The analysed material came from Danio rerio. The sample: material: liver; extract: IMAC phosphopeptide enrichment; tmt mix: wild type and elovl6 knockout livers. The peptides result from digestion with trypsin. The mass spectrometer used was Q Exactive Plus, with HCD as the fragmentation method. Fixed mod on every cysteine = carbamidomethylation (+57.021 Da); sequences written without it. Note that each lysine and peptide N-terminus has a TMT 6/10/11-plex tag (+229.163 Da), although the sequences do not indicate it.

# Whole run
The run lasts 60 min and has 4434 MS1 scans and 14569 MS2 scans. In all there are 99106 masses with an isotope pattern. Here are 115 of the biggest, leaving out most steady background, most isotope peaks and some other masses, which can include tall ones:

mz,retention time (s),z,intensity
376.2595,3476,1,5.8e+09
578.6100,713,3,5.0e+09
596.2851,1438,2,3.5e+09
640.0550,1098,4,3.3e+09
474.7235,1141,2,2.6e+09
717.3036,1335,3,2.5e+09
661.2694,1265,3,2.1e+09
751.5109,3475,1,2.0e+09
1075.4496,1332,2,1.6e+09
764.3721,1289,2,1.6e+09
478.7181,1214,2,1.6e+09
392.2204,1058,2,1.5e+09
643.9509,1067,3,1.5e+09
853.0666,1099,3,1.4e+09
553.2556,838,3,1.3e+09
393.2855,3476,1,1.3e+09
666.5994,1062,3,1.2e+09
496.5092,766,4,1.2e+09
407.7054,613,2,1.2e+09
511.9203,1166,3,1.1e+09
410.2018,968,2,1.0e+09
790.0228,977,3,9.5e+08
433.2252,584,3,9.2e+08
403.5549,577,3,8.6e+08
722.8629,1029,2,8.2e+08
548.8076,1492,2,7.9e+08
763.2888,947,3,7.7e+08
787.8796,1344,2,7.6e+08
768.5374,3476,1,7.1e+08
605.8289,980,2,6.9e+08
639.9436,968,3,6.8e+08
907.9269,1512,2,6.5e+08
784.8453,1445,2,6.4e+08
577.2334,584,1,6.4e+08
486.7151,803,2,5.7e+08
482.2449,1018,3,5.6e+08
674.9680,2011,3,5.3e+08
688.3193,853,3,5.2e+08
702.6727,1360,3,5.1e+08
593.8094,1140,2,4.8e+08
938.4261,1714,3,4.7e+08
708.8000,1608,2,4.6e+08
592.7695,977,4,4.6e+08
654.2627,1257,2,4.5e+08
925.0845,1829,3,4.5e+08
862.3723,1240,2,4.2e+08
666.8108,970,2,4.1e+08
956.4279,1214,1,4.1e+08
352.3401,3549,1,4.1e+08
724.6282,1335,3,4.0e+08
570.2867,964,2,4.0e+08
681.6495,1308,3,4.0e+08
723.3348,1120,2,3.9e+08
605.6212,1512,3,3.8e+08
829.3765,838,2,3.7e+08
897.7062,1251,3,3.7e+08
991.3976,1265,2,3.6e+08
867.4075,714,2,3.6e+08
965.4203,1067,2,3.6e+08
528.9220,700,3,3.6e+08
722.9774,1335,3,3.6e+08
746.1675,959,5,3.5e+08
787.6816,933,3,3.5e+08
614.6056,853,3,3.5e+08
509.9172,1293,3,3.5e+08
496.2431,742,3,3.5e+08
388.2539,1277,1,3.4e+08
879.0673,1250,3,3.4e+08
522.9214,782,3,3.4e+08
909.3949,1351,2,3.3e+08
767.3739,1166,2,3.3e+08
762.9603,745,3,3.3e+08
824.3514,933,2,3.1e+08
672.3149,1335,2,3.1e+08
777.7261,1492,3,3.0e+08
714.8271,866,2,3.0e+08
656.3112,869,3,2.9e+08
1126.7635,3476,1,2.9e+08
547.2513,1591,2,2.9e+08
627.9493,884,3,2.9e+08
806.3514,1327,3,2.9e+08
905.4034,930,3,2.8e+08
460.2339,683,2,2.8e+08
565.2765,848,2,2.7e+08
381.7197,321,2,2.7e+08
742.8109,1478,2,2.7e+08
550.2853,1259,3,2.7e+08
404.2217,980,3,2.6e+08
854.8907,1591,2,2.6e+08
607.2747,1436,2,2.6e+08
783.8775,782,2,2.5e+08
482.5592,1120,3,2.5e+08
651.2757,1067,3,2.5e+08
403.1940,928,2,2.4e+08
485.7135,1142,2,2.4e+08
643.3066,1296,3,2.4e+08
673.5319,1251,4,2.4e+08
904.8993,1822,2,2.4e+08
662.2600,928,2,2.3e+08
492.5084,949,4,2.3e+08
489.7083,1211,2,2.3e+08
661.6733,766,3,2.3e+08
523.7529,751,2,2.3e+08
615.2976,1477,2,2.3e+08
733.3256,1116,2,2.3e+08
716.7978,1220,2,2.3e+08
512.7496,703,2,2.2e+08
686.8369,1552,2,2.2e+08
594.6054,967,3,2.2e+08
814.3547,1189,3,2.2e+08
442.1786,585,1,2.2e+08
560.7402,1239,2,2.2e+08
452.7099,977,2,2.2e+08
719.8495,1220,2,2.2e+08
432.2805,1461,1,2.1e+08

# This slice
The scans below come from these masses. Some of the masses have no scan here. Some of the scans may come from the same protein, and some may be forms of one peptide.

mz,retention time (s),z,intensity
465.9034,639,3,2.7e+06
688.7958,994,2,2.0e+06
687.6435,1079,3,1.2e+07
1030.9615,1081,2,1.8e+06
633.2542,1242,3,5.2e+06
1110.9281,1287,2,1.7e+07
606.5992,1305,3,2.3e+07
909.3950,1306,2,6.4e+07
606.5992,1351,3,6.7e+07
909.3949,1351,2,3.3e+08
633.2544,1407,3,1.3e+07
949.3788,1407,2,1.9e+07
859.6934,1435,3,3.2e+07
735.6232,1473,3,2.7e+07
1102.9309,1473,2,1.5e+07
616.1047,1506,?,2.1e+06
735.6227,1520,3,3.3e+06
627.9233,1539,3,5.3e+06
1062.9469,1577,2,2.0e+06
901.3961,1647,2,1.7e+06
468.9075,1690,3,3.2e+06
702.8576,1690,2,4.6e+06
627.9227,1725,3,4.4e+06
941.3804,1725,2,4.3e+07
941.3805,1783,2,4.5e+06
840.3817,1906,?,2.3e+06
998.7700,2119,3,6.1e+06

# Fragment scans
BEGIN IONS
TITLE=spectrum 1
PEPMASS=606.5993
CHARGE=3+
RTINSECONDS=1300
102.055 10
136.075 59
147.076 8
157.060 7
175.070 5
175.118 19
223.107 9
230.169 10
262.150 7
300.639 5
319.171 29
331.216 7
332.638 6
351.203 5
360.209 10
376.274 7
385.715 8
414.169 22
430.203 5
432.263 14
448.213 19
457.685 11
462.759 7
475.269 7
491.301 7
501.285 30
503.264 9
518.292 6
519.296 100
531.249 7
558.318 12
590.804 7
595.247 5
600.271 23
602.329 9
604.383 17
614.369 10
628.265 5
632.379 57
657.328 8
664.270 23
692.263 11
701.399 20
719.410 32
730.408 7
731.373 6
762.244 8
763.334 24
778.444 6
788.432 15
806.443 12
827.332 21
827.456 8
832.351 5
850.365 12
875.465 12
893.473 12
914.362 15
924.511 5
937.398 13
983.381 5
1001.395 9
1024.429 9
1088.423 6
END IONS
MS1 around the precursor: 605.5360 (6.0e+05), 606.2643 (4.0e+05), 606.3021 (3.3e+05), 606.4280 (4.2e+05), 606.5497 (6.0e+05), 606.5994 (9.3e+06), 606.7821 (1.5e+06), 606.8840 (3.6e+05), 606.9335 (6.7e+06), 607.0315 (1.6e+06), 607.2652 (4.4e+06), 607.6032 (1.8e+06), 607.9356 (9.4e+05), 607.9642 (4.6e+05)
Sequences that fit:
  TTSLSSSYS[Phospho]M[Oxidation]EGSR [firm, 99%]
From: Protein NDRG2 (ndrg2, Q5PR98)
Ions assigned:
ion	m/z
y1	175.12
y2	262.15
y3	319.17
y4	448.21
y5	595.25
y6	762.24
b1	331.22
b2	432.26
b3	519.30
b4	632.38
b5	719.41
b6	806.44
b7	893.47
y4-H2O	430.20
y5-CH4SO	531.25
y6-H3PO4	664.27
y6-H3PO4²⁺	332.64
y7-H3PO4	827.33
y7-H3PO4²⁺	414.17
y8-H3PO4	914.36
y8-H3PO4²⁺	457.69
y9-H3PO4	1001.40
y10-H3PO4	1088.42
b3-H2O	501.29
b4-H2O	614.37
b5-H2O	701.40
b6-H2O	788.43
b7-H2O	875.47
a3	491.30
a4	604.38
a6	778.44
int. SS-CO	147.08
int. SS-H2O	157.06
int. SS	175.07
imm. E	102.06
imm. Y	136.08
intact tag	230.17

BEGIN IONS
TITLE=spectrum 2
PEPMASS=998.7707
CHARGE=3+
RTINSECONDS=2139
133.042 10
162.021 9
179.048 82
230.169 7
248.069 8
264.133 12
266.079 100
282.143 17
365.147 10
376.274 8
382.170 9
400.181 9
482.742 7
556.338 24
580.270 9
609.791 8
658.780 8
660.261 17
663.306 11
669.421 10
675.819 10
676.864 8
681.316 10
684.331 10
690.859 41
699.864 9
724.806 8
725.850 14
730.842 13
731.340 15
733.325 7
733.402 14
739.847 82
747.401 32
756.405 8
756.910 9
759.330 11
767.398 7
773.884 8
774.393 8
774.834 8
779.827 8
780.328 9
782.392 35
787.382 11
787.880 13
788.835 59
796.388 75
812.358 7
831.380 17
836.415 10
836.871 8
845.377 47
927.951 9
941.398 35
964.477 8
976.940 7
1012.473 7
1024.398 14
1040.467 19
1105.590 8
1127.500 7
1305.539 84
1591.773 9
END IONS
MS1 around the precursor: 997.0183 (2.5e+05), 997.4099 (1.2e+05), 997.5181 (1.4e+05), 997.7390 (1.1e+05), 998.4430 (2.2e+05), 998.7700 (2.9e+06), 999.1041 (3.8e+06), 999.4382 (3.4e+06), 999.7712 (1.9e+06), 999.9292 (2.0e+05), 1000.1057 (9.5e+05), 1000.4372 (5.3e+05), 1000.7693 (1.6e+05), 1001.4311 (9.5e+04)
Sequences that fit:
  S[Phospho]RTLS[Phospho]QGSQGGQLPPSPSNTMEVSC [fair, 70%]
  SRT[Phospho]LS[Phospho]QGSQGGQLPPSPSNTMEVSC [speculative, 15%]
Positional isomers that this scan does not fully resolve.
From: Protein NDRG2 (ndrg2, Q5PR98)
Ions assigned for the first candidate:
ion	m/z
y1	179.05
y2	266.08
y3	365.15
y9	1024.40
y12	1305.54
b4	767.40
b11²⁺	724.81
b12²⁺	788.84
b13²⁺	845.38
y2-H2O	248.07
b3-H3PO4	556.34
b4-H3PO4	669.42
b5-H3PO4	836.42
b6-H3PO4	964.48
b6-H3PO4²⁺	482.74
b9-H2O²⁺	658.78
b11-H3PO4²⁺	675.82
b12-H3PO4²⁺	739.85
b12-H2O²⁺	779.83
b12-NH3²⁺	780.33
b13-H3PO4	1591.77
b13-H3PO4²⁺	796.39
b13-NH3²⁺	836.87
b16-H2O²⁺	976.94
int. PPS-H2O	264.13
int. PPS	282.14
int. PSNT	400.18
int. PPSPSN	580.27
int. PSNTME	660.26
imm. C(cam)	133.04
intact tag	230.17

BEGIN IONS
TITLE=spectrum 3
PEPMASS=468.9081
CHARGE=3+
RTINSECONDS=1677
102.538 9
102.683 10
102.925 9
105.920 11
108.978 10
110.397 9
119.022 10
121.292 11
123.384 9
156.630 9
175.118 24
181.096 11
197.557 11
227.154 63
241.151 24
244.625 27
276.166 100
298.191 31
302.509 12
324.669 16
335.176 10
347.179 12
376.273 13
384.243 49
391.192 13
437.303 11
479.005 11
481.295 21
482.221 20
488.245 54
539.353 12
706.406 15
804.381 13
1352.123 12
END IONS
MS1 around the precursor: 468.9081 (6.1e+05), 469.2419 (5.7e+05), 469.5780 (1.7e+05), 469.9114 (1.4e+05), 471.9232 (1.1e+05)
Sequences that fit:
  AT[Phospho]PPQIPDTR [firm, 99%]
From: Chromatin modification-related protein MEAF6 (meaf6, Q6AZD3)
Ions assigned:
ion	m/z
y1	175.12
y2	276.17
y3	391.19
y4	488.25
y4²⁺	244.63
b2	482.22
b5	804.38
b2-H3PO4	384.24
b3-H3PO4	481.30
b5-H3PO4	706.41

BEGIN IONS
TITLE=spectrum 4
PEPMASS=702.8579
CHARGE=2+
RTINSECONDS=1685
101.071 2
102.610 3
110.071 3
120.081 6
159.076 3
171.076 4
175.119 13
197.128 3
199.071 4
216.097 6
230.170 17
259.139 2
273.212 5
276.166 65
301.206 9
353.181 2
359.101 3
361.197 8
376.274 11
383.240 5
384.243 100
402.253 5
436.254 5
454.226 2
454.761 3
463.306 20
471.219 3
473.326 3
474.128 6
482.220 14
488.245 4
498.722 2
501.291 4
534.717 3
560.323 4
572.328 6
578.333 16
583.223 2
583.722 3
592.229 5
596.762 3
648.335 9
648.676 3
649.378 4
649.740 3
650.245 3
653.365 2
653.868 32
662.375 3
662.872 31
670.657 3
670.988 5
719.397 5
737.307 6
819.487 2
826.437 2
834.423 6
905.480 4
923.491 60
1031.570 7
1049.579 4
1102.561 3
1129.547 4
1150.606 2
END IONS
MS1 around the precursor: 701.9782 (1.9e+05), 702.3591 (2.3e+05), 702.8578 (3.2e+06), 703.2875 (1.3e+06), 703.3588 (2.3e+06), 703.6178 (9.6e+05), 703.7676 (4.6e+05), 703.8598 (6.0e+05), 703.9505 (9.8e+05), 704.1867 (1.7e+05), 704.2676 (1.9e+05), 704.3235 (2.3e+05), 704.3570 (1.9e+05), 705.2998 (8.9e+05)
Same neutral mass as scan 3, at another charge and at about the same time. Recurring here: that scan's b2, y1, y2 and y4.
Sequences that fit:
  AT[Phospho]PPQIPDTR [firm, 99%]
From: Chromatin modification-related protein MEAF6 (meaf6, Q6AZD3)
Ions assigned:
ion	m/z
y1	175.12
y2	276.17
y4	488.25
y7	826.44
y8	923.49
b1	301.21
b2	482.22
b8	1129.55
y2-NH3	259.14
y4-NH3	471.22
y8-H2O	905.48
b2-H3PO4	384.24
b6-H3PO4	819.49
b8-H3PO4	1031.57
a1	273.21
a2	454.23
precursor-H3PO4²⁺	653.87
int. PPQI	436.25
int. PPQIPD	648.34
imm. Q	101.07
intact tag	230.17

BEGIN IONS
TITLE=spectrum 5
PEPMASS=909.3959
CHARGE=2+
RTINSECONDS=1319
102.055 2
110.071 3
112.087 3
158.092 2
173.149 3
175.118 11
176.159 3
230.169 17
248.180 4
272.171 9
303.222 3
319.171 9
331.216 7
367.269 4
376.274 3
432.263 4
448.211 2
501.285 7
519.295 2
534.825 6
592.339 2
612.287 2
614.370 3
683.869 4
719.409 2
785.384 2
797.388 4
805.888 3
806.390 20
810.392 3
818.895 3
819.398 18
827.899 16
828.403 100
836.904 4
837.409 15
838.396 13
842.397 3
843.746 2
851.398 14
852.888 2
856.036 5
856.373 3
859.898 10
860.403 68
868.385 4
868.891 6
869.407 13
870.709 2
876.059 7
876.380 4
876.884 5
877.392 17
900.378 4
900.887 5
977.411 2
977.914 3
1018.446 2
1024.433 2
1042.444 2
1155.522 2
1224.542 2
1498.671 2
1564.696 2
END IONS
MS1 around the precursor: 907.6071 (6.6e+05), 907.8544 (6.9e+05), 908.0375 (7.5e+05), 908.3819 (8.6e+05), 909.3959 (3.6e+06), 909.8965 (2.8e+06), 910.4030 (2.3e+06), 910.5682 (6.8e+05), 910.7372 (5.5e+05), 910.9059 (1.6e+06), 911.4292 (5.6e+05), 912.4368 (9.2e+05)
Same neutral mass as scan 1, in a different charge state and at about the same time. A modification may sit on another residue here, which would move the fragments between the two sites. The peaks in common include scan 1's b1, b2, b3, b5, y1, y3 and y4.
Sequences that fit:
  TTSLSS[Phospho]SYSM[Oxidation]EGSR [tentative, 50%]
  TTSLSSS[Phospho]YSM[Oxidation]EGSR [speculative, 20%]
  TTSLSSSYS[Phospho]M[Oxidation]EGSR [speculative, 15%]
  TTSLSSSY[Phospho]SM[Oxidation]EGSR [speculative, 5%]
Positional isomers that this scan does not fully resolve.
From: Protein NDRG2 (ndrg2, Q5PR98)
Ions assigned for the first candidate:
ion	m/z
y1	175.12
y3	319.17
y4	448.21
b1	331.22
b2	432.26
b3	519.30
b5	719.41
y1-NH3	158.09
b3-H2O	501.29
b4-H2O	614.37
a1	303.22
precursor-H3PO4²⁺	860.40
precursor-CH4SO²⁺	877.39
precursor-H2O²⁺	900.38
imm. E	102.06
imm. R-NH3	112.09
intact tag	230.17
precursor-H2O²⁺+i	900.89

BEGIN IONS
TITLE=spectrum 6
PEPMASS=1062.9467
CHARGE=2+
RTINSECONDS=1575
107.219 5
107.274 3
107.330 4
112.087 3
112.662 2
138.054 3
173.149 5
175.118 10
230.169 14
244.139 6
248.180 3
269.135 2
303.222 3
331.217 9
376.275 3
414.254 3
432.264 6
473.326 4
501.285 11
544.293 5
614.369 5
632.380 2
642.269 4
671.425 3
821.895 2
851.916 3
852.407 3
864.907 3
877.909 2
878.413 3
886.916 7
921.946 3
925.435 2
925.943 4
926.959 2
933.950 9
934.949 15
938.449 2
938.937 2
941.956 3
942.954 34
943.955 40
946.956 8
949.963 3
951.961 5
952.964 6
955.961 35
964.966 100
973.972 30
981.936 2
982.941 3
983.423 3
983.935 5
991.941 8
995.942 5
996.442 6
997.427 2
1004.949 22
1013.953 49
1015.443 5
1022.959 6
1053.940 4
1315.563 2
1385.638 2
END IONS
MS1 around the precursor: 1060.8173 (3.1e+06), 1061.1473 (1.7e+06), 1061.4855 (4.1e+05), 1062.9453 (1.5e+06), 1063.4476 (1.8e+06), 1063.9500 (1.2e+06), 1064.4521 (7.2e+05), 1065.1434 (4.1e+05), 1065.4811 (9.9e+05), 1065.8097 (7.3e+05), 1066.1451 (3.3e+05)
Sequences that fit:
  TTSLS[Phospho]SSYSMEGSRS[Phospho]R [speculative, 30%]
  TTS[Phospho]LSSSYSMEGSRS[Phospho]R [speculative, 20%]
  TTSLSS[Phospho]SYSMEGSRS[Phospho]R [speculative, 15%]
  TTSLSSSYS[Phospho]MEGSRS[Phospho]R [speculative, 5%]
Positional isomers that this scan does not fully resolve.
From: Protein NDRG2 (ndrg2, Q5PR98), if the peptide is right
Ions assigned for the first candidate:
ion	m/z
y1	175.12
y5	642.27
b1	331.22
b2	432.26
b4	632.38
y2-H3PO4	244.14
y5-H3PO4	544.29
b2-H2O	414.25
b3-H2O	501.29
b4-H2O	614.37
b11-H3PO4	1385.64
a1	303.22
precursor-H3PO4²⁺	1013.95
precursor-H2O²⁺	1053.94
imm. R-NH3	112.09
intact tag	230.17

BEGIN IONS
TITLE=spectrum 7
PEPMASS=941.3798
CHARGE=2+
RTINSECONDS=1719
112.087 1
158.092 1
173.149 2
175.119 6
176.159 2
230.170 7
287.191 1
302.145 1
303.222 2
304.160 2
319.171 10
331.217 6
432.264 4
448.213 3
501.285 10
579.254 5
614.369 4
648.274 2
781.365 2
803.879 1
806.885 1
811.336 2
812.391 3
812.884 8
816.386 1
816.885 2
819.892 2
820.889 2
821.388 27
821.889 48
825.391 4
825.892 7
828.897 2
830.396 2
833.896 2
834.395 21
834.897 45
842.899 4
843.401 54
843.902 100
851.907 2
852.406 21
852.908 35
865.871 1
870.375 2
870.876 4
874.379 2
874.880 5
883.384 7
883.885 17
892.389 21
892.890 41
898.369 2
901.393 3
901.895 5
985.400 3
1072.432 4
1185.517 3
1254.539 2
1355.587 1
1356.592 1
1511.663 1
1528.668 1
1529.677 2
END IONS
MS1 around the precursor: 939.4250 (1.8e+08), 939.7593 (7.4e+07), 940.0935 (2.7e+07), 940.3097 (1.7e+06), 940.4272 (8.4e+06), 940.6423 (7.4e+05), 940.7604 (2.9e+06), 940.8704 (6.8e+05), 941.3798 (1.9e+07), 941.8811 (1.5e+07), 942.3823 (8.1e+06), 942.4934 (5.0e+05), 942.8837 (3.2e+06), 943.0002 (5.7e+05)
Relative to scan 1, this peptide measures about 63.97 Da heavier. Shared peaks include that scan's b1, b2, y1, y3 and y4.
Sequences that fit:
  TTS[Phospho]LSSSYS[Phospho]MEGSR [good, 90%]
  TTS[Phospho]LSSS[Phospho]YSMEGSR [speculative, 5%]
Positional isomers that this scan does not fully resolve.
From: Protein NDRG2 (ndrg2, Q5PR98)
Ions assigned for the first candidate:
ion	m/z
y1	175.12
y3	319.17
y4	448.21
y5	579.25
b1	331.22
b2	432.26
y1-NH3	158.09
y3-NH3	302.15
y6-H3PO4	648.27
y7-H3PO4	811.34
y8-H3PO4	898.37
y9-H3PO4	985.40
y10-H3PO4	1072.43
y11-H3PO4	1185.52
b3-H3PO4	501.29
b4-H3PO4	614.37
b5-H2O	781.37
a1	303.22
precursor-H3PO4²⁺	892.39
imm. R-NH3	112.09
intact tag	230.17
precursor-H3PO4²⁺+i	892.89

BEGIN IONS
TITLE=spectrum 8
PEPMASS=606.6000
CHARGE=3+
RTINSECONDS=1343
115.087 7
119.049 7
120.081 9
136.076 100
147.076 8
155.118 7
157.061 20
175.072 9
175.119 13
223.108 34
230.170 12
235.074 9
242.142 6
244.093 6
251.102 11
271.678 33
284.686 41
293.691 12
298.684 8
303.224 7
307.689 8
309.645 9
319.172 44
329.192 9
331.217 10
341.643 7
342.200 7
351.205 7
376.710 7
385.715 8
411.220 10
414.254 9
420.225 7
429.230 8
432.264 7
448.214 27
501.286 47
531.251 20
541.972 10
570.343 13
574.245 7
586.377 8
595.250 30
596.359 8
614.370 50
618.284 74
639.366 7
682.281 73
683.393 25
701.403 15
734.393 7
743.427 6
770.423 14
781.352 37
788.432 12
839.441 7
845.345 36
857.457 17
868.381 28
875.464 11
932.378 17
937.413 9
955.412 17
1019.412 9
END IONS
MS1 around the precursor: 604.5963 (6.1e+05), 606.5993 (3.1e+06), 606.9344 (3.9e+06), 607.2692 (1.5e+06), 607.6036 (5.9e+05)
The same precursor as scan 1. A modification may sit on another residue here, which would move the fragments between the two sites. The peaks in common include that scan's b1, b2, y1, y3, y4 and y5.
Sequences that fit:
  TTS[Phospho]LSSSYSM[Oxidation]EGSR [good, 95%]
From: Protein NDRG2 (ndrg2, Q5PR98)
Ions assigned:
ion	m/z
y1	175.12
y3	319.17
y4	448.21
y5	595.25
y6	682.28
y6²⁺	341.64
y7	845.35
y8	932.38
y9	1019.41
b1	331.22
b2	432.26
y5-CH4SO	531.25
y6-CH4SO	618.28
y6-CH4SO²⁺	309.65
y7-CH4SO	781.35
y8-CH4SO	868.38
y9-CH4SO	955.41
b2-H2O	414.25
b3-H3PO4	501.29
b4-H3PO4	614.37
b5-H3PO4	701.40
b6-H3PO4	788.43
b7-H3PO4	875.46
a1	303.22
int. SS-CO	147.08
int. SS-H2O	157.06
int. SS	175.07
int. SY-CO	223.11
int. SM[Oxidation]	235.07
int. SY	251.10
imm. Y	136.08
intact tag	230.17

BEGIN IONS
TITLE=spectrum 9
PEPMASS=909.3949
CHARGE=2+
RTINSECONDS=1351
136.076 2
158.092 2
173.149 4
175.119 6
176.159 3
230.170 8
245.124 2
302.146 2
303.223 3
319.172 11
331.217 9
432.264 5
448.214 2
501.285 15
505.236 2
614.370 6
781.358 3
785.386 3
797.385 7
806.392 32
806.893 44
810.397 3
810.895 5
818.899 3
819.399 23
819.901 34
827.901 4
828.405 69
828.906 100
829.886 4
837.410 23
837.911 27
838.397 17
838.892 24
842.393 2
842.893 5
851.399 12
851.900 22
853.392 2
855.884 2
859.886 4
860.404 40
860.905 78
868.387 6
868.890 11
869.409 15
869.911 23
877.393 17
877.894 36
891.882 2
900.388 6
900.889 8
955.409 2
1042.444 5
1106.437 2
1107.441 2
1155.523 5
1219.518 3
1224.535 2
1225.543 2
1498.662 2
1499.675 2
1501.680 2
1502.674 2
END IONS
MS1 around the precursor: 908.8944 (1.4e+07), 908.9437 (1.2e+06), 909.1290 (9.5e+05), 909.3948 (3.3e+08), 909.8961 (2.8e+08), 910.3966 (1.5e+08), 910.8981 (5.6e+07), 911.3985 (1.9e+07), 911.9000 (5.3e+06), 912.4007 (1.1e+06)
The same neutral mass as scan 1, in a different charge state. A modification may sit on another residue here, which would move the fragments between the two sites. Shared peaks include scan 1's b1, b2, y1, y3 and y4.
Sequences that fit:
  TTS[Phospho]LSSSYSM[Oxidation]EGSR [firm, 98%]
From: Protein NDRG2 (ndrg2, Q5PR98)
Ions assigned:
ion	m/z
y1	175.12
y3	319.17
y4	448.21
y10	1106.44
y11	1219.52
b1	331.22
b2	432.26
y1-NH3	158.09
y2-NH3	245.12
y3-NH3	302.15
y9-CH4SO	955.41
y10-CH4SO	1042.44
y11-CH4SO	1155.52
b3-H3PO4	501.29
b4-H3PO4	614.37
a1	303.22
precursor-H3PO4²⁺	860.40
precursor-CH4SO²⁺	877.39
precursor-H2O²⁺	900.39
imm. Y	136.08
intact tag	230.17
precursor-H3PO4²⁺+i	860.91
precursor-CH4SO²⁺+i	877.89
precursor-H2O²⁺+i	900.89
y10+i	1107.44

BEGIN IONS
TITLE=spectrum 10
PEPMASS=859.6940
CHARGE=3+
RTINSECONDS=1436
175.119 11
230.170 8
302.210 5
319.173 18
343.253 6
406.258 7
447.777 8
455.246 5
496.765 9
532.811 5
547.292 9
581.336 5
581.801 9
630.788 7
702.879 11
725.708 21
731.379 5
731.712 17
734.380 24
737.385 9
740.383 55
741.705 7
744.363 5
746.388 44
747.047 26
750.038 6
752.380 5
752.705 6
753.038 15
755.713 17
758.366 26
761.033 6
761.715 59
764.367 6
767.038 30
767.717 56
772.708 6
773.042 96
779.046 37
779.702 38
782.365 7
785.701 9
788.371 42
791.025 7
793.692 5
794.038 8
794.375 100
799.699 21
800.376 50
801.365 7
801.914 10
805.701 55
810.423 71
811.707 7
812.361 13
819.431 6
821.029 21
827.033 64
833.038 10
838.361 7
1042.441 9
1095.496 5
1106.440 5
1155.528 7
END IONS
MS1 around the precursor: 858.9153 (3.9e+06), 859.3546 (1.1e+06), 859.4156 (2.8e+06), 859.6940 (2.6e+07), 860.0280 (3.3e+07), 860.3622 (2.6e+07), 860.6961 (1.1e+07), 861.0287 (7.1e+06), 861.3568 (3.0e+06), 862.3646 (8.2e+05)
Sequences that fit:
  LS[Phospho]RSRT[Phospho]TS[Phospho]LSSSYSM[Oxidation]EGSR [tentative, 45%]
  LSRS[Phospho]RT[Phospho]TS[Phospho]LSSSYSM[Oxidation]EGSR [speculative, 20%]
  LSRS[Phospho]RTT[Phospho]S[Phospho]LSSSYSM[Oxidation]EGSR [speculative, 5%]
Positional isomers that this scan does not fully resolve.
From: Protein NDRG2 (ndrg2, Q5PR98), if the peptide is right
Ions assigned for the first candidate:
ion	m/z
y1	175.12
y3	319.17
y10	1106.44
b1	343.25
b5²⁺	455.25
y10-CH4SO	1042.44
y11-CH4SO	1155.53
b5-H3PO4²⁺	406.26
b6-H3PO4²⁺	496.77
b7-H3PO4²⁺	547.29
b8-H3PO4²⁺	630.79
precursor-H3PO4³⁺	827.03
precursor-CH4SO³⁺	838.36
intact tag	230.17

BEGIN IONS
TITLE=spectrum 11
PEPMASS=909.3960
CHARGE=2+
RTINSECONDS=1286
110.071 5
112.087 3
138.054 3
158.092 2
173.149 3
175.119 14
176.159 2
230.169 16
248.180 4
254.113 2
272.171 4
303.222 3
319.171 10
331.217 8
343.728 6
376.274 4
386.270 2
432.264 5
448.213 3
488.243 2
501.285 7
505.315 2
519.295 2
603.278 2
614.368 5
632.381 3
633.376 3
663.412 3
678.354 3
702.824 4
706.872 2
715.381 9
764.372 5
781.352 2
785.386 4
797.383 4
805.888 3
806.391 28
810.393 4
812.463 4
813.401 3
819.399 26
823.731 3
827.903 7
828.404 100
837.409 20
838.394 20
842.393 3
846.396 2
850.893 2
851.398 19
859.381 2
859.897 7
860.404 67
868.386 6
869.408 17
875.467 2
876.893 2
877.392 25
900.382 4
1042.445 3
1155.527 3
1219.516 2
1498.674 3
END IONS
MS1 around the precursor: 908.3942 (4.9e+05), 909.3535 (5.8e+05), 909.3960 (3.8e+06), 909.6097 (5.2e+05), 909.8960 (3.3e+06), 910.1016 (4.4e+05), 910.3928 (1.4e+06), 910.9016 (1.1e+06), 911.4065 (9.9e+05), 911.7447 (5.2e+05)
Sequences that fit:
  TTSLS[Phospho]SSYSM[Oxidation]EGSR [speculative, 35%]
  TTSLSS[Phospho]SYSM[Oxidation]EGSR [speculative, 35%]
  TTSLSSS[Phospho]YSM[Oxidation]EGSR [speculative, 15%]
  TTSLSSSYS[Phospho]M[Oxidation]EGSR [speculative, 5%]
Positional isomers that this scan does not fully resolve.
From: Protein NDRG2 (ndrg2, Q5PR98)
Ions assigned for the first candidate:
ion	m/z
y1	175.12
y3	319.17
y4	448.21
b1	331.22
b2	432.26
b3	519.30
b4	632.38
y1-NH3	158.09
b3-H2O	501.29
b4-H2O	614.37
b7-H3PO4	875.47
a1	303.22
precursor-H3PO4²⁺	860.40
precursor-CH4SO²⁺	877.39
precursor-H2O²⁺	900.38
imm. R-NH3	112.09
intact tag	230.17

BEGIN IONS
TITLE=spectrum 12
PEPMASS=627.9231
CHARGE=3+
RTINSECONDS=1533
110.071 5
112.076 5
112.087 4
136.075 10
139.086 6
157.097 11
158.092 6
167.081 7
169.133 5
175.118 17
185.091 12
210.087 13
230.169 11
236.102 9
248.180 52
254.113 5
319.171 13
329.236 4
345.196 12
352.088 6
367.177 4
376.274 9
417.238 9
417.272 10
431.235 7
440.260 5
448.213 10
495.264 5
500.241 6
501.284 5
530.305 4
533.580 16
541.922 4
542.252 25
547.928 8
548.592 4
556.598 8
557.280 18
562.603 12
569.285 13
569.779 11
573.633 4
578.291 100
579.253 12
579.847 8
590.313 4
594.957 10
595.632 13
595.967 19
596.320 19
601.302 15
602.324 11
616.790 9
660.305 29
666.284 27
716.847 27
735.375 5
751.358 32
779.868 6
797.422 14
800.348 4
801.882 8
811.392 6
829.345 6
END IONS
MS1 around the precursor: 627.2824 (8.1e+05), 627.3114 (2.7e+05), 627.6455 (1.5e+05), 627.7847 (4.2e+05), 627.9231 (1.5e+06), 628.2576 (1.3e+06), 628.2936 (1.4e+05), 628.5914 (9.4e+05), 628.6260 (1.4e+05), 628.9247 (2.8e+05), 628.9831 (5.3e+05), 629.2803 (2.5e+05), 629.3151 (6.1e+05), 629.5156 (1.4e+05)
Sequences that fit:
  TTS[Phospho]LSSS[Phospho]YSMEGSR [speculative, 10%]
  TTS[Phospho]LS[Phospho]SSYSMEGSR [speculative, 10%]
  TTS[Phospho]LSS[Phospho]SYSMEGSR [speculative, 10%]
  TTSLS[Phospho]S[Phospho]SYSMEGSR [speculative, 10%]
Positional isomers that this scan does not fully resolve.
From: Protein NDRG2 (ndrg2, Q5PR98), if the peptide is right
Ions assigned for the first candidate:
ion	m/z
y1	175.12
y3	319.17
y4	448.21
y5	579.25
y6	666.28
y7	829.35
y1-NH3	158.09
b3-H3PO4	501.28
imm. R-NH3	112.09
imm. Y	136.08
intact tag	230.17

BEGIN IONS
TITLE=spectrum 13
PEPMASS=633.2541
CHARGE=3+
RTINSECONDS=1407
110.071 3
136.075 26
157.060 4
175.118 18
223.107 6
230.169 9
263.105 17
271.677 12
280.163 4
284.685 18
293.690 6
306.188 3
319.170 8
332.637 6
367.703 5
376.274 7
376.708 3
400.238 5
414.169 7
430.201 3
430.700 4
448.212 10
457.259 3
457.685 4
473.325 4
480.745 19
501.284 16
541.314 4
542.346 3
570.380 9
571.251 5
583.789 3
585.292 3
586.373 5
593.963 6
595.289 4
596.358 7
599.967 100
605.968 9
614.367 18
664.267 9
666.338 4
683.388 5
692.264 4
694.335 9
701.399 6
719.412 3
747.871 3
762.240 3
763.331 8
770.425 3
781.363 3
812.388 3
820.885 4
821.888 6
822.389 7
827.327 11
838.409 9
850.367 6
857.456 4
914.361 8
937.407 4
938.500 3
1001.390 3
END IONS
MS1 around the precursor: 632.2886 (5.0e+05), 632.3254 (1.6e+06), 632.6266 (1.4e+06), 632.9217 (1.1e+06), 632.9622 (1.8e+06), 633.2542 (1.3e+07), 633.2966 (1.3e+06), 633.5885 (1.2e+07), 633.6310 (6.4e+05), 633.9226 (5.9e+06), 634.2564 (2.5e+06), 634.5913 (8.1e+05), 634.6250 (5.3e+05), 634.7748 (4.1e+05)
Sequences that fit:
  TT[Phospho]SLSSSYS[Phospho]M[Oxidation]EGSR [speculative, 35%]
  T[Phospho]TSLSSSYS[Phospho]M[Oxidation]EGSR [speculative, 30%]
  TTS[Phospho]LSSSYS[Phospho]M[Oxidation]EGSR [speculative, 30%]
Positional isomers that this scan does not fully resolve.
From: Protein NDRG2 (ndrg2, Q5PR98)
Ions assigned for the first candidate:
ion	m/z
y1	175.12
y3	319.17
y4	448.21
y6	762.24
y4-H2O	430.20
y6-H3PO4	664.27
y6-H3PO4²⁺	332.64
y7-H3PO4	827.33
y7-H3PO4²⁺	414.17
y8-H3PO4	914.36
y8-H3PO4²⁺	457.69
y9-H3PO4	1001.39
b3-H3PO4	501.28
b4-H3PO4	614.37
b4-H2O	694.34
b5-H3PO4	701.40
b5-H2O	781.36
imm. Y	136.08
intact tag	230.17

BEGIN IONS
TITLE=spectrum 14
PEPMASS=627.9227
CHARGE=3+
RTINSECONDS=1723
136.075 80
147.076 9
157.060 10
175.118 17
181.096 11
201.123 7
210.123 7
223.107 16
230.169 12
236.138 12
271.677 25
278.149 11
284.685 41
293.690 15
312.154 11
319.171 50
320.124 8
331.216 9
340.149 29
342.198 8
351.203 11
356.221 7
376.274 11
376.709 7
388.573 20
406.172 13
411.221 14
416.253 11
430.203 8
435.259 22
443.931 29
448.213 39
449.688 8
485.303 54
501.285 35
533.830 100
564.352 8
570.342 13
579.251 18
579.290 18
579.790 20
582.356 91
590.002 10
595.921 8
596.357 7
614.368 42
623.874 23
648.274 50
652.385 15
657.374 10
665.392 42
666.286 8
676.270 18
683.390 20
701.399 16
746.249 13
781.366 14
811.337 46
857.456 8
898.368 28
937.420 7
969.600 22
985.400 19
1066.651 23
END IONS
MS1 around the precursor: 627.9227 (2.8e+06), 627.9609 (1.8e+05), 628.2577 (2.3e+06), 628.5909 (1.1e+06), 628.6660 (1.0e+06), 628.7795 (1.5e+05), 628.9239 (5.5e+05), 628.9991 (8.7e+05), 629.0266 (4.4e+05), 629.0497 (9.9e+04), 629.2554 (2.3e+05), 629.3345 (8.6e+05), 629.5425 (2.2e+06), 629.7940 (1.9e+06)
The same neutral mass as scan 7, at another charge and at about the same time. Shared peaks include that scan's b1, y1, y3, y4 and y5.
Sequences that fit:
  TTS[Phospho]LSSSYS[Phospho]MEGSR [fair, 70%]
  TT[Phospho]SLSSSYS[Phospho]MEGSR [speculative, 25%]
Positional isomers that this scan does not fully resolve.
From: Protein NDRG2 (ndrg2, Q5PR98)
Ions assigned for the first candidate:
ion	m/z
y1	175.12
y3	319.17
y4	448.21
y5	579.25
y6	746.25
b1	331.22
y4-H2O	430.20
y6-H3PO4	648.27
y7-H3PO4	811.34
y7-H3PO4²⁺	406.17
y8-H3PO4	898.37
y8-H3PO4²⁺	449.69
y9-H3PO4	985.40
b3-H3PO4	501.29
b4-H3PO4	614.37
b5-H3PO4	701.40
b5-H2O	781.37
imm. Y	136.08
intact tag	230.17

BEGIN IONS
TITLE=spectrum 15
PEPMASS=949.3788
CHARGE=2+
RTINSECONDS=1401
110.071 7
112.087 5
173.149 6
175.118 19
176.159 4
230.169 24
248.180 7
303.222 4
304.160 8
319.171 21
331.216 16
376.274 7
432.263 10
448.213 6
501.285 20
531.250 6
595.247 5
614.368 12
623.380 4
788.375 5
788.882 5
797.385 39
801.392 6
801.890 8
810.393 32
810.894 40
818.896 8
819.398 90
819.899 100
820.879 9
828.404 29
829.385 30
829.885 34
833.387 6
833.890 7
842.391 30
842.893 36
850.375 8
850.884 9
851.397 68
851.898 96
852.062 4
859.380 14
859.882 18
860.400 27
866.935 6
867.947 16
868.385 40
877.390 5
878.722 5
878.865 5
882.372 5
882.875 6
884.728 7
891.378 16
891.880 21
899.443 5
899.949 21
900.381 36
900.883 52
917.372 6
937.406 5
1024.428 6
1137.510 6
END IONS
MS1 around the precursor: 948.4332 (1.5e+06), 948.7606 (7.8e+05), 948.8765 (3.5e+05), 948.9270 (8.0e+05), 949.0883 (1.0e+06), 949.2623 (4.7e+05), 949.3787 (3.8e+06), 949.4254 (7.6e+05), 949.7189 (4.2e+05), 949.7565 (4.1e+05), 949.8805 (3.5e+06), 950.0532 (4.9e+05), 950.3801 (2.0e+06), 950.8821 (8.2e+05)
Sequences that fit:
  TTS[Phospho]LSS[Phospho]SYSM[Oxidation]EGSR [speculative, 30%]
  TTS[Phospho]LS[Phospho]SSYSM[Oxidation]EGSR [speculative, 25%]
  TTS[Phospho]LSSS[Phospho]YSM[Oxidation]EGSR [speculative, 10%]
  TTS[Phospho]LSSSYS[Phospho]M[Oxidation]EGSR [speculative, 10%]
Positional isomers that this scan does not fully resolve.
From: Protein NDRG2 (ndrg2, Q5PR98), if the peptide is right
Ions assigned for the first candidate:
ion	m/z
y1	175.12
y3	319.17
y4	448.21
y5	595.25
b1	331.22
b2	432.26
y5-CH4SO	531.25
b3-H3PO4	501.29
b4-H3PO4	614.37
a1	303.22
precursor-H3PO4²⁺	900.38
precursor-CH4SO²⁺	917.37
imm. R-NH3	112.09
intact tag	230.17
precursor-H3PO4²⁺+i	900.88

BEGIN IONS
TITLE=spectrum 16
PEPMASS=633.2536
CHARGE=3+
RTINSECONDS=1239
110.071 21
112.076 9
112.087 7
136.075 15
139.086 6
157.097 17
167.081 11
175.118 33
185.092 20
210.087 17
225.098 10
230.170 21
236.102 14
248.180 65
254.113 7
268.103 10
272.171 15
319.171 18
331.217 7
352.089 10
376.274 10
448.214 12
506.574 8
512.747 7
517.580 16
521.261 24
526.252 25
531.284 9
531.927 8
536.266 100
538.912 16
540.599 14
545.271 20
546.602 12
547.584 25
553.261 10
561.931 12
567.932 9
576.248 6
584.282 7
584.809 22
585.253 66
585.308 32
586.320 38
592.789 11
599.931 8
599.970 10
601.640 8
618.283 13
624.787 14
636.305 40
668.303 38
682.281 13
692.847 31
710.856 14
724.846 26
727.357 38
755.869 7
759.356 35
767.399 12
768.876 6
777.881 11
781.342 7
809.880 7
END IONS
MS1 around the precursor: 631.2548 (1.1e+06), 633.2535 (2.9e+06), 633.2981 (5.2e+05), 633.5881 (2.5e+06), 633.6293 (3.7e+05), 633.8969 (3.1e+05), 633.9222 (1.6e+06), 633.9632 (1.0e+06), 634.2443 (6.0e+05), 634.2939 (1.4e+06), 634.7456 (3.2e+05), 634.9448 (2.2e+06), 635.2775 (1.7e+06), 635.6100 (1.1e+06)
Sequences that fit:
  TTS[Phospho]LS[Phospho]SSYSM[Oxidation]EGSR [speculative, 10%]
  TTS[Phospho]LSS[Phospho]SYSM[Oxidation]EGSR [speculative, 10%]
  TT[Phospho]SLS[Phospho]SSYSM[Oxidation]EGSR [speculative, 10%]
  TTS[Phospho]LSSS[Phospho]YSM[Oxidation]EGSR [speculative, 10%]
Positional isomers that this scan does not fully resolve.
From: Protein NDRG2 (ndrg2, Q5PR98), if the peptide is right
Ions assigned for the first candidate:
ion	m/z
y1	175.12
y3	319.17
y4	448.21
y6	682.28
b1	331.22
y6-CH4SO	618.28
y7-CH4SO	781.34
imm. R-NH3	112.09
imm. Y	136.08
intact tag	230.17

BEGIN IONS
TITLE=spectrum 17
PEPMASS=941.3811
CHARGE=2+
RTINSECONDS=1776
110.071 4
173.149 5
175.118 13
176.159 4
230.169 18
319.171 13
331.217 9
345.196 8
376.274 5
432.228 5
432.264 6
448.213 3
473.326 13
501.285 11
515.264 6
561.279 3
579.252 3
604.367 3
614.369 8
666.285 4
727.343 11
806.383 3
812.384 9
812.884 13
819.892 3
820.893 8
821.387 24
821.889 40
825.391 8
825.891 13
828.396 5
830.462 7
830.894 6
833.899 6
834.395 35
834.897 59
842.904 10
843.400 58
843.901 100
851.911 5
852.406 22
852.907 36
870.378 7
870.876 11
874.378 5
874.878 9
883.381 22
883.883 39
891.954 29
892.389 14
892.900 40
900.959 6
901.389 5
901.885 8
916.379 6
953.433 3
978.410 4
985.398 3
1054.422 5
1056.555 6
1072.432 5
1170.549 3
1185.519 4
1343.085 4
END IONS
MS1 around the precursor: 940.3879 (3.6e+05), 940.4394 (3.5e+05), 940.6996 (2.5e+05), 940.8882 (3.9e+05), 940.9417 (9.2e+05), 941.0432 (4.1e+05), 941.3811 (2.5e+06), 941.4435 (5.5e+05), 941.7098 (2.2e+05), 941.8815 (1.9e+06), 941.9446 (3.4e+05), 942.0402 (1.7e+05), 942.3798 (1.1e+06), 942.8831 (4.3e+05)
The same precursor as scan 7. A modification may sit on another residue here, which would move the fragments between the two sites. Shared peaks include that scan's b1, b2, y1, y3, y4 and y5.
Sequences that fit:
  TTS[Phospho]LSS[Phospho]SYSMEGSR [fair, 65%]
  TTS[Phospho]LS[Phospho]SSYSMEGSR [speculative, 20%]
Positional isomers that this scan does not fully resolve.
From: Protein NDRG2 (ndrg2, Q5PR98)
Ions assigned for the first candidate:
ion	m/z
y1	175.12
y3	319.17
y4	448.21
y5	579.25
y6	666.29
y8	916.38
b1	331.22
b2	432.26
y9-H3PO4	985.40
y10-H3PO4	1072.43
y11-H3PO4	1185.52
b3-H3PO4	501.29
b4-H3PO4	614.37
precursor-H3PO4²⁺	892.39
intact tag	230.17

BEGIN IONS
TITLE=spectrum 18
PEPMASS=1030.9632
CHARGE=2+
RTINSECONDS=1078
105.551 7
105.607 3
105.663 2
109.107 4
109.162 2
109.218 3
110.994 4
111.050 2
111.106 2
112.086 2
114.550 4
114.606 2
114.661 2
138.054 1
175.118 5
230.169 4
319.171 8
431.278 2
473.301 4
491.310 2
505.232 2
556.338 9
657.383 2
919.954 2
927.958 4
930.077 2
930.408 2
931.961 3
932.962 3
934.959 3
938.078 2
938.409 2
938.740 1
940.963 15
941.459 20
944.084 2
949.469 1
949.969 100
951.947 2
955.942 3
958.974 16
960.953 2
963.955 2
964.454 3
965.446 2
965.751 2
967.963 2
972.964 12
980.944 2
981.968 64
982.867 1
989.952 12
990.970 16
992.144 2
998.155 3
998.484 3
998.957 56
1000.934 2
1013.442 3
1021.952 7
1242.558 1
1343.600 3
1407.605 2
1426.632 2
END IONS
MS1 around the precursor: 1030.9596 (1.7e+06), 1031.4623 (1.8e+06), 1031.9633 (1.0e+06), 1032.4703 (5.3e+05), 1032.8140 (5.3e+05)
Sequences that fit:
  SRT[Phospho]TSLSSSYSM[Oxidation]EGSR [tentative, 60%]
  S[Phospho]RTTSLSSSYSM[Oxidation]EGSR [speculative, 20%]
Positional isomers that this scan does not fully resolve.
From: Protein NDRG2 (ndrg2, Q5PR98), if the peptide is right
Ions assigned for the first candidate:
ion	m/z
y1	175.12
y3	319.17
y13	1407.61
b2	473.30
y12-CH4SO	1242.56
y13-CH4SO	1343.60
b3-H3PO4	556.34
b4-H3PO4	657.38
precursor-H3PO4²⁺	981.97
precursor-CH4SO²⁺	998.96
precursor-H2O²⁺	1021.95
imm. R-NH3	112.09
intact tag	230.17

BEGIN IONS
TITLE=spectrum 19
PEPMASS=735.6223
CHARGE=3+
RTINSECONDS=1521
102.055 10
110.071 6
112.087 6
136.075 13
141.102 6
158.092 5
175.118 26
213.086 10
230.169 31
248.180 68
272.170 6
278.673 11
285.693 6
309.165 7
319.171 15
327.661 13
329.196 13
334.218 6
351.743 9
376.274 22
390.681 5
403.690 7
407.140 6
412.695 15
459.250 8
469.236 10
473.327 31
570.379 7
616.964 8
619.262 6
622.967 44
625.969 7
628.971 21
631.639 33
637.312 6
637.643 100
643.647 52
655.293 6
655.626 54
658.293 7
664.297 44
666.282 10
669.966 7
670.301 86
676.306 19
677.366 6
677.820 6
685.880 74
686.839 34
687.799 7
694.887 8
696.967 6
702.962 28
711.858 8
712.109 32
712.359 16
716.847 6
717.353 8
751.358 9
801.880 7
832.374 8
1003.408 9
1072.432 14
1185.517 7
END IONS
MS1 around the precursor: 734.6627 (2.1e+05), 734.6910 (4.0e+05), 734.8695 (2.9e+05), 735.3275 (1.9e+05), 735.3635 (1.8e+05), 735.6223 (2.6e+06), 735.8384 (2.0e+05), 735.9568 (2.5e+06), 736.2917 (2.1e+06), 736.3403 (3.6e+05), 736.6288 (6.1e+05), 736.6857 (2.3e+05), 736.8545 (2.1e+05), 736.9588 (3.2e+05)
Sequences that fit:
  S[Phospho]RTTS[Phospho]LS[Phospho]SSYSMEGSR [speculative, 25%]
  SRT[Phospho]TS[Phospho]LS[Phospho]SSYSMEGSR [speculative, 15%]
Positional isomers that this scan does not fully resolve.
From: Protein NDRG2 (ndrg2, Q5PR98), if the peptide is right
Ions assigned for the first candidate:
ion	m/z
y1	175.12
y3	319.17
y6	666.28
y9	1003.41
b3²⁺	327.66
y1-NH3	158.09
y10-H3PO4	1072.43
y11-H3PO4	1185.52
b3-H3PO4²⁺	278.67
b4-H3PO4²⁺	329.20
b5-H3PO4²⁺	412.70
b6-H3PO4²⁺	469.24
precursor-H3PO4³⁺	702.96
imm. E	102.06
imm. R-NH3	112.09
imm. Y	136.08
intact tag	230.17

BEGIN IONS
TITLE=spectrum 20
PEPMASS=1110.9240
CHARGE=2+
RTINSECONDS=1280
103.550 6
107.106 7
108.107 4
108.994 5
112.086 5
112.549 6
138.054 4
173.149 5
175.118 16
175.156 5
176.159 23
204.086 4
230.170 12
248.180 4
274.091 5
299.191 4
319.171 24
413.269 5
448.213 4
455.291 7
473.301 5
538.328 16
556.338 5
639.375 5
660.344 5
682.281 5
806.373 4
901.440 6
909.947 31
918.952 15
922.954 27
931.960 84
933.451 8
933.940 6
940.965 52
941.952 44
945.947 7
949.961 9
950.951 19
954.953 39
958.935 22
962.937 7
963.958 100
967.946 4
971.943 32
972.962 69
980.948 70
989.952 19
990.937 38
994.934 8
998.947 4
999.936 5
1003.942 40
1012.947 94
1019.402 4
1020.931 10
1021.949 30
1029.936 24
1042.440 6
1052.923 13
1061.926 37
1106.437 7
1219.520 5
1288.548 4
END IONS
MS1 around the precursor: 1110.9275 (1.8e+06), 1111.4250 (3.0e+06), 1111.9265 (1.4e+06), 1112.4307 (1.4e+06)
Sequences that fit:
  S[Phospho]RTT[Phospho]S[Phospho]LSSSYSM[Oxidation]EGSR [tentative, 40%]
  SRT[Phospho]T[Phospho]S[Phospho]LSSSYSM[Oxidation]EGSR [speculative, 30%]
  S[Phospho]RT[Phospho]TS[Phospho]LSSSYSM[Oxidation]EGSR [speculative, 10%]
Positional isomers that this scan does not fully resolve.
From: Protein NDRG2 (ndrg2, Q5PR98)
Ions assigned for the first candidate:
ion	m/z
y1	175.12
y3	319.17
y4	448.21
y6	682.28
y9	1019.40
y10	1106.44
y11	1219.52
y10-CH4SO	1042.44
y12-H3PO4	1288.55
b2-H3PO4	455.29
b3-H3PO4	556.34
precursor-H3PO4²⁺	1061.93
imm. R-NH3	112.09
intact tag	230.17

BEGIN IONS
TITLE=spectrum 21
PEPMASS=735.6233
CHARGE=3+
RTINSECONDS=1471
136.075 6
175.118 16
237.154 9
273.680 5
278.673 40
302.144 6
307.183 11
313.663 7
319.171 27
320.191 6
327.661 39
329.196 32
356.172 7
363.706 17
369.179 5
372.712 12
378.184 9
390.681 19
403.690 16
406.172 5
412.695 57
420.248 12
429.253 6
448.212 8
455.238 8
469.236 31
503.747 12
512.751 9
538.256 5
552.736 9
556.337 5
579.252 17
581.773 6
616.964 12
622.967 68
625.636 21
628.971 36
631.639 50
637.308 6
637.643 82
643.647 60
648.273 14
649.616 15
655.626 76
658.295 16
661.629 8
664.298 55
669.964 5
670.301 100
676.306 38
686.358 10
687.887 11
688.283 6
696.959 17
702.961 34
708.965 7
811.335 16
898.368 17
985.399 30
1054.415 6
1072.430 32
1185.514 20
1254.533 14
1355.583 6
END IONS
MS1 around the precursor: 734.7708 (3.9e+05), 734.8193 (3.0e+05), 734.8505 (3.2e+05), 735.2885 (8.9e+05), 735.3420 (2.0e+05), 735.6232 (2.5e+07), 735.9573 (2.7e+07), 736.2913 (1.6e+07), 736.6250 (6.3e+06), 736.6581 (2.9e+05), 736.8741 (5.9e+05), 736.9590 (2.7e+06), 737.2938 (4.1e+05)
Relative to scan 7, the neutral mass is about 323.10 Da heavier. The peaks in common include scan 7's y1, y3, y4 and y5.
Sequences that fit:
  SRT[Phospho]TS[Phospho]LSSSYS[Phospho]MEGSR [good, 85%]
  S[Phospho]RTTS[Phospho]LSSSYS[Phospho]MEGSR [speculative, 10%]
Positional isomers that this scan does not fully resolve.
From: Protein NDRG2 (ndrg2, Q5PR98)
Ions assigned for the first candidate:
ion	m/z
y1	175.12
y3	319.17
y4	448.21
y5	579.25
b2²⁺	237.15
b3²⁺	327.66
b4²⁺	378.18
y3-NH3	302.14
y6-H3PO4	648.27
y7-H3PO4	811.34
y7-H3PO4²⁺	406.17
y8-H3PO4	898.37
y9-H3PO4	985.40
y10-H3PO4	1072.43
y11-H3PO4	1185.51
b3-H3PO4	556.34
b3-H3PO4²⁺	278.67
b4-H3PO4²⁺	329.20
b4-H2O²⁺	369.18
b5-H3PO4²⁺	412.70
b6-H3PO4²⁺	469.24
b7-H3PO4²⁺	512.75
b7-H2O²⁺	552.74
precursor-H3PO4³⁺	702.96
imm. Y	136.08

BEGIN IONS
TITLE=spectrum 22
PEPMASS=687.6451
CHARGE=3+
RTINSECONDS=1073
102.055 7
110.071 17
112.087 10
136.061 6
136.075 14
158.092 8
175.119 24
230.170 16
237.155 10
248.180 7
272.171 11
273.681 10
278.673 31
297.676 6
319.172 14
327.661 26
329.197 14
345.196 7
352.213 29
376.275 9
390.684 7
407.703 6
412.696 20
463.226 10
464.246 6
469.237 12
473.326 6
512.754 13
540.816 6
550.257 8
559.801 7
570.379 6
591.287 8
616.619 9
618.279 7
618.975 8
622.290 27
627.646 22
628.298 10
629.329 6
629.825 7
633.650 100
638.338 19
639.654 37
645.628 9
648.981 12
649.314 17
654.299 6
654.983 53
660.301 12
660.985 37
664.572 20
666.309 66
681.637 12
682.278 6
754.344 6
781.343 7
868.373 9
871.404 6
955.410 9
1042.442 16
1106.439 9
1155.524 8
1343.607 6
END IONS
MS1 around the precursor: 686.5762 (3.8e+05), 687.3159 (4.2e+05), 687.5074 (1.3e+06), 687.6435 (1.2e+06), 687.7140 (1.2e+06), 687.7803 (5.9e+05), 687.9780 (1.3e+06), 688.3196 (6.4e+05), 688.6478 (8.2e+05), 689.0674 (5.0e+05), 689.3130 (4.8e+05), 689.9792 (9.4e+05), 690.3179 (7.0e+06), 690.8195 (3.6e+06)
Against scan 21, the neutral mass is about 143.93 Da lighter. The peaks in common include scan 21's b2²⁺, b3²⁺, y1 and y3.
Sequences that fit:
  SRT[Phospho]TSLSSSYSM[Oxidation]EGSR [good, 85%]
  S[Phospho]RTTSLSSSYSM[Oxidation]EGSR [speculative, 10%]
Positional isomers that this scan does not fully resolve.
From: Protein NDRG2 (ndrg2, Q5PR98)
Ions assigned for the first candidate:
ion	m/z
y1	175.12
y3	319.17
y6	682.28
y10	1106.44
b2²⁺	237.16
b3²⁺	327.66
y1-NH3	158.09
y6-CH4SO	618.28
y7-CH4SO	781.34
y8-CH4SO	868.37
y9-CH4SO	955.41
y10-CH4SO	1042.44
y11-CH4SO	1155.52
y13-CH4SO	1343.61
b3-H3PO4²⁺	278.67
b4-H3PO4²⁺	329.20
b5-H2O²⁺	412.70
b6-H2O²⁺	469.24
b7-H2O²⁺	512.75
b9-H3PO4²⁺	559.80
precursor-H3PO4³⁺	654.98
precursor-CH4SO³⁺	666.31
precursor-H2O³⁺	681.64
imm. E	102.06
imm. R-NH3	112.09
imm. Y	136.08
intact tag	230.17

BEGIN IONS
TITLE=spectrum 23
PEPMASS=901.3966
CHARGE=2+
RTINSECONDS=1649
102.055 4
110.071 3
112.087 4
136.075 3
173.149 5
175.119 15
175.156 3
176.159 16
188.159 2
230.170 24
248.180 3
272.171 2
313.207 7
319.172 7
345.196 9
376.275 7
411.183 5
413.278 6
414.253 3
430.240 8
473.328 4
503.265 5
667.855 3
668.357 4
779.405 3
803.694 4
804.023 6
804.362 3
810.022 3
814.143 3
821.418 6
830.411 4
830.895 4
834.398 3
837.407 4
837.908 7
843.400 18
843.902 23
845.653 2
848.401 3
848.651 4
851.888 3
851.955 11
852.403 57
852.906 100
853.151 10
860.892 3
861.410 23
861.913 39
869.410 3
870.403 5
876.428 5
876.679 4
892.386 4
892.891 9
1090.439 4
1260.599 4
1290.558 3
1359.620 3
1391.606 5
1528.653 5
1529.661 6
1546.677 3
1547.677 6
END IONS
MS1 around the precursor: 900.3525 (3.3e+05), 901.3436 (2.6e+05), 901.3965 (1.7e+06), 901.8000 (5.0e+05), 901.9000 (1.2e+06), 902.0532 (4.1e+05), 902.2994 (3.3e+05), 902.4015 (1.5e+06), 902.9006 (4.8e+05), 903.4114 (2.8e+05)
Relative to scan 9, this peptide measures about 16.00 Da lighter. The peaks in common include scan 9's y1 and y3. Shifted by that mass: that scan's y10 to 1090.44.
Sequences that fit:
  T[Phospho]TSLSSSYSMEGSR [good, 90%]
From: Protein NDRG2 (ndrg2, Q5PR98)
Ions assigned:
ion	m/z
y1	175.12
y3	319.17
y10	1090.44
y12	1290.56
y13	1391.61
b1	411.18
b2-H3PO4	414.25
precursor-H3PO4²⁺	852.40
precursor-H2O²⁺	892.39
imm. E	102.06
imm. R-NH3	112.09
imm. Y	136.08
intact tag	230.17
precursor-H3PO4²⁺+i	852.91
precursor-H2O²⁺+i	892.89

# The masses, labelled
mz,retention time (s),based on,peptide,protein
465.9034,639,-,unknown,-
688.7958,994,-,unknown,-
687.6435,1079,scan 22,SRT[Phospho]TSLSSSYSM[Oxidation]EGSR (site uncertain),ndrg2
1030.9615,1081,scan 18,SRT[Phospho]TSLSSSYSM[Oxidation]EGSR (uncertain),"ndrg2, if the peptide is right"
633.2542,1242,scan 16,TTS[Phospho]LS[Phospho]SSYSM[Oxidation]EGSR (only a guess),"ndrg2, if the peptide is right"
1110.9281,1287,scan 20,S[Phospho]RTT[Phospho]S[Phospho]LSSSYSM[Oxidation]EGSR (site uncertain),ndrg2
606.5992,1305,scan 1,TTSLSSSYS[Phospho]M[Oxidation]EGSR,ndrg2
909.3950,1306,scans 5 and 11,TTSLSS[Phospho]SYSM[Oxidation]EGSR (site uncertain),ndrg2
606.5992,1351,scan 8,TTS[Phospho]LSSSYSM[Oxidation]EGSR,ndrg2
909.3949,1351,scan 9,TTS[Phospho]LSSSYSM[Oxidation]EGSR,ndrg2
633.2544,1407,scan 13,TT[Phospho]SLSSSYS[Phospho]M[Oxidation]EGSR (site uncertain),ndrg2
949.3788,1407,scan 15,TTS[Phospho]LSS[Phospho]SYSM[Oxidation]EGSR (only a guess),"ndrg2, if the peptide is right"
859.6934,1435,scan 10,LS[Phospho]RSRT[Phospho]TS[Phospho]LSSSYSM[Oxidation]EGSR (only a guess),"ndrg2, if the peptide is right"
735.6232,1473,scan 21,SRT[Phospho]TS[Phospho]LSSSYS[Phospho]MEGSR (site uncertain),ndrg2
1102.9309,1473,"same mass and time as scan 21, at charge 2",SRT[Phospho]TS[Phospho]LSSSYS[Phospho]MEGSR (site uncertain),ndrg2
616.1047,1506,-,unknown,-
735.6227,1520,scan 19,S[Phospho]RTTS[Phospho]LS[Phospho]SSYSMEGSR (only a guess),"ndrg2, if the peptide is right"
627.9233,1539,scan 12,TTS[Phospho]LSSS[Phospho]YSMEGSR (only a guess),"ndrg2, if the peptide is right"
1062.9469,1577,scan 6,TTSLS[Phospho]SSYSMEGSRS[Phospho]R (only a guess),"ndrg2, if the peptide is right"
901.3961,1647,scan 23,T[Phospho]TSLSSSYSMEGSR,ndrg2
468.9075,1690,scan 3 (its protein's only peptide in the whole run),AT[Phospho]PPQIPDTR,meaf6 (rests on one peptide)
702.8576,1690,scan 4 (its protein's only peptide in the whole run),AT[Phospho]PPQIPDTR,meaf6 (rests on one peptide)
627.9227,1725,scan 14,TTS[Phospho]LSSSYS[Phospho]MEGSR (site uncertain),ndrg2
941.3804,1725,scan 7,TTS[Phospho]LSSSYS[Phospho]MEGSR (site uncertain),ndrg2
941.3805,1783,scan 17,TTS[Phospho]LSS[Phospho]SYSMEGSR (site uncertain),ndrg2
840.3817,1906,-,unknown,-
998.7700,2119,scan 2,S[Phospho]RTLS[Phospho]QGSQGGQLPPSPSNTMEVSC (site uncertain),ndrg2

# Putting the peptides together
- Scans 1, 2, 5, 7, 8, 9, 11, 13, 14, 17, 20, 21, 22 and 23: 3 peptides of Protein NDRG2 (ndrg2, Q5PR98). These scans cover residues 326-341 and 344-368 of its 368 residues. Scans 6, 10, 12, 15, 16, 18 and 19 may belong here too.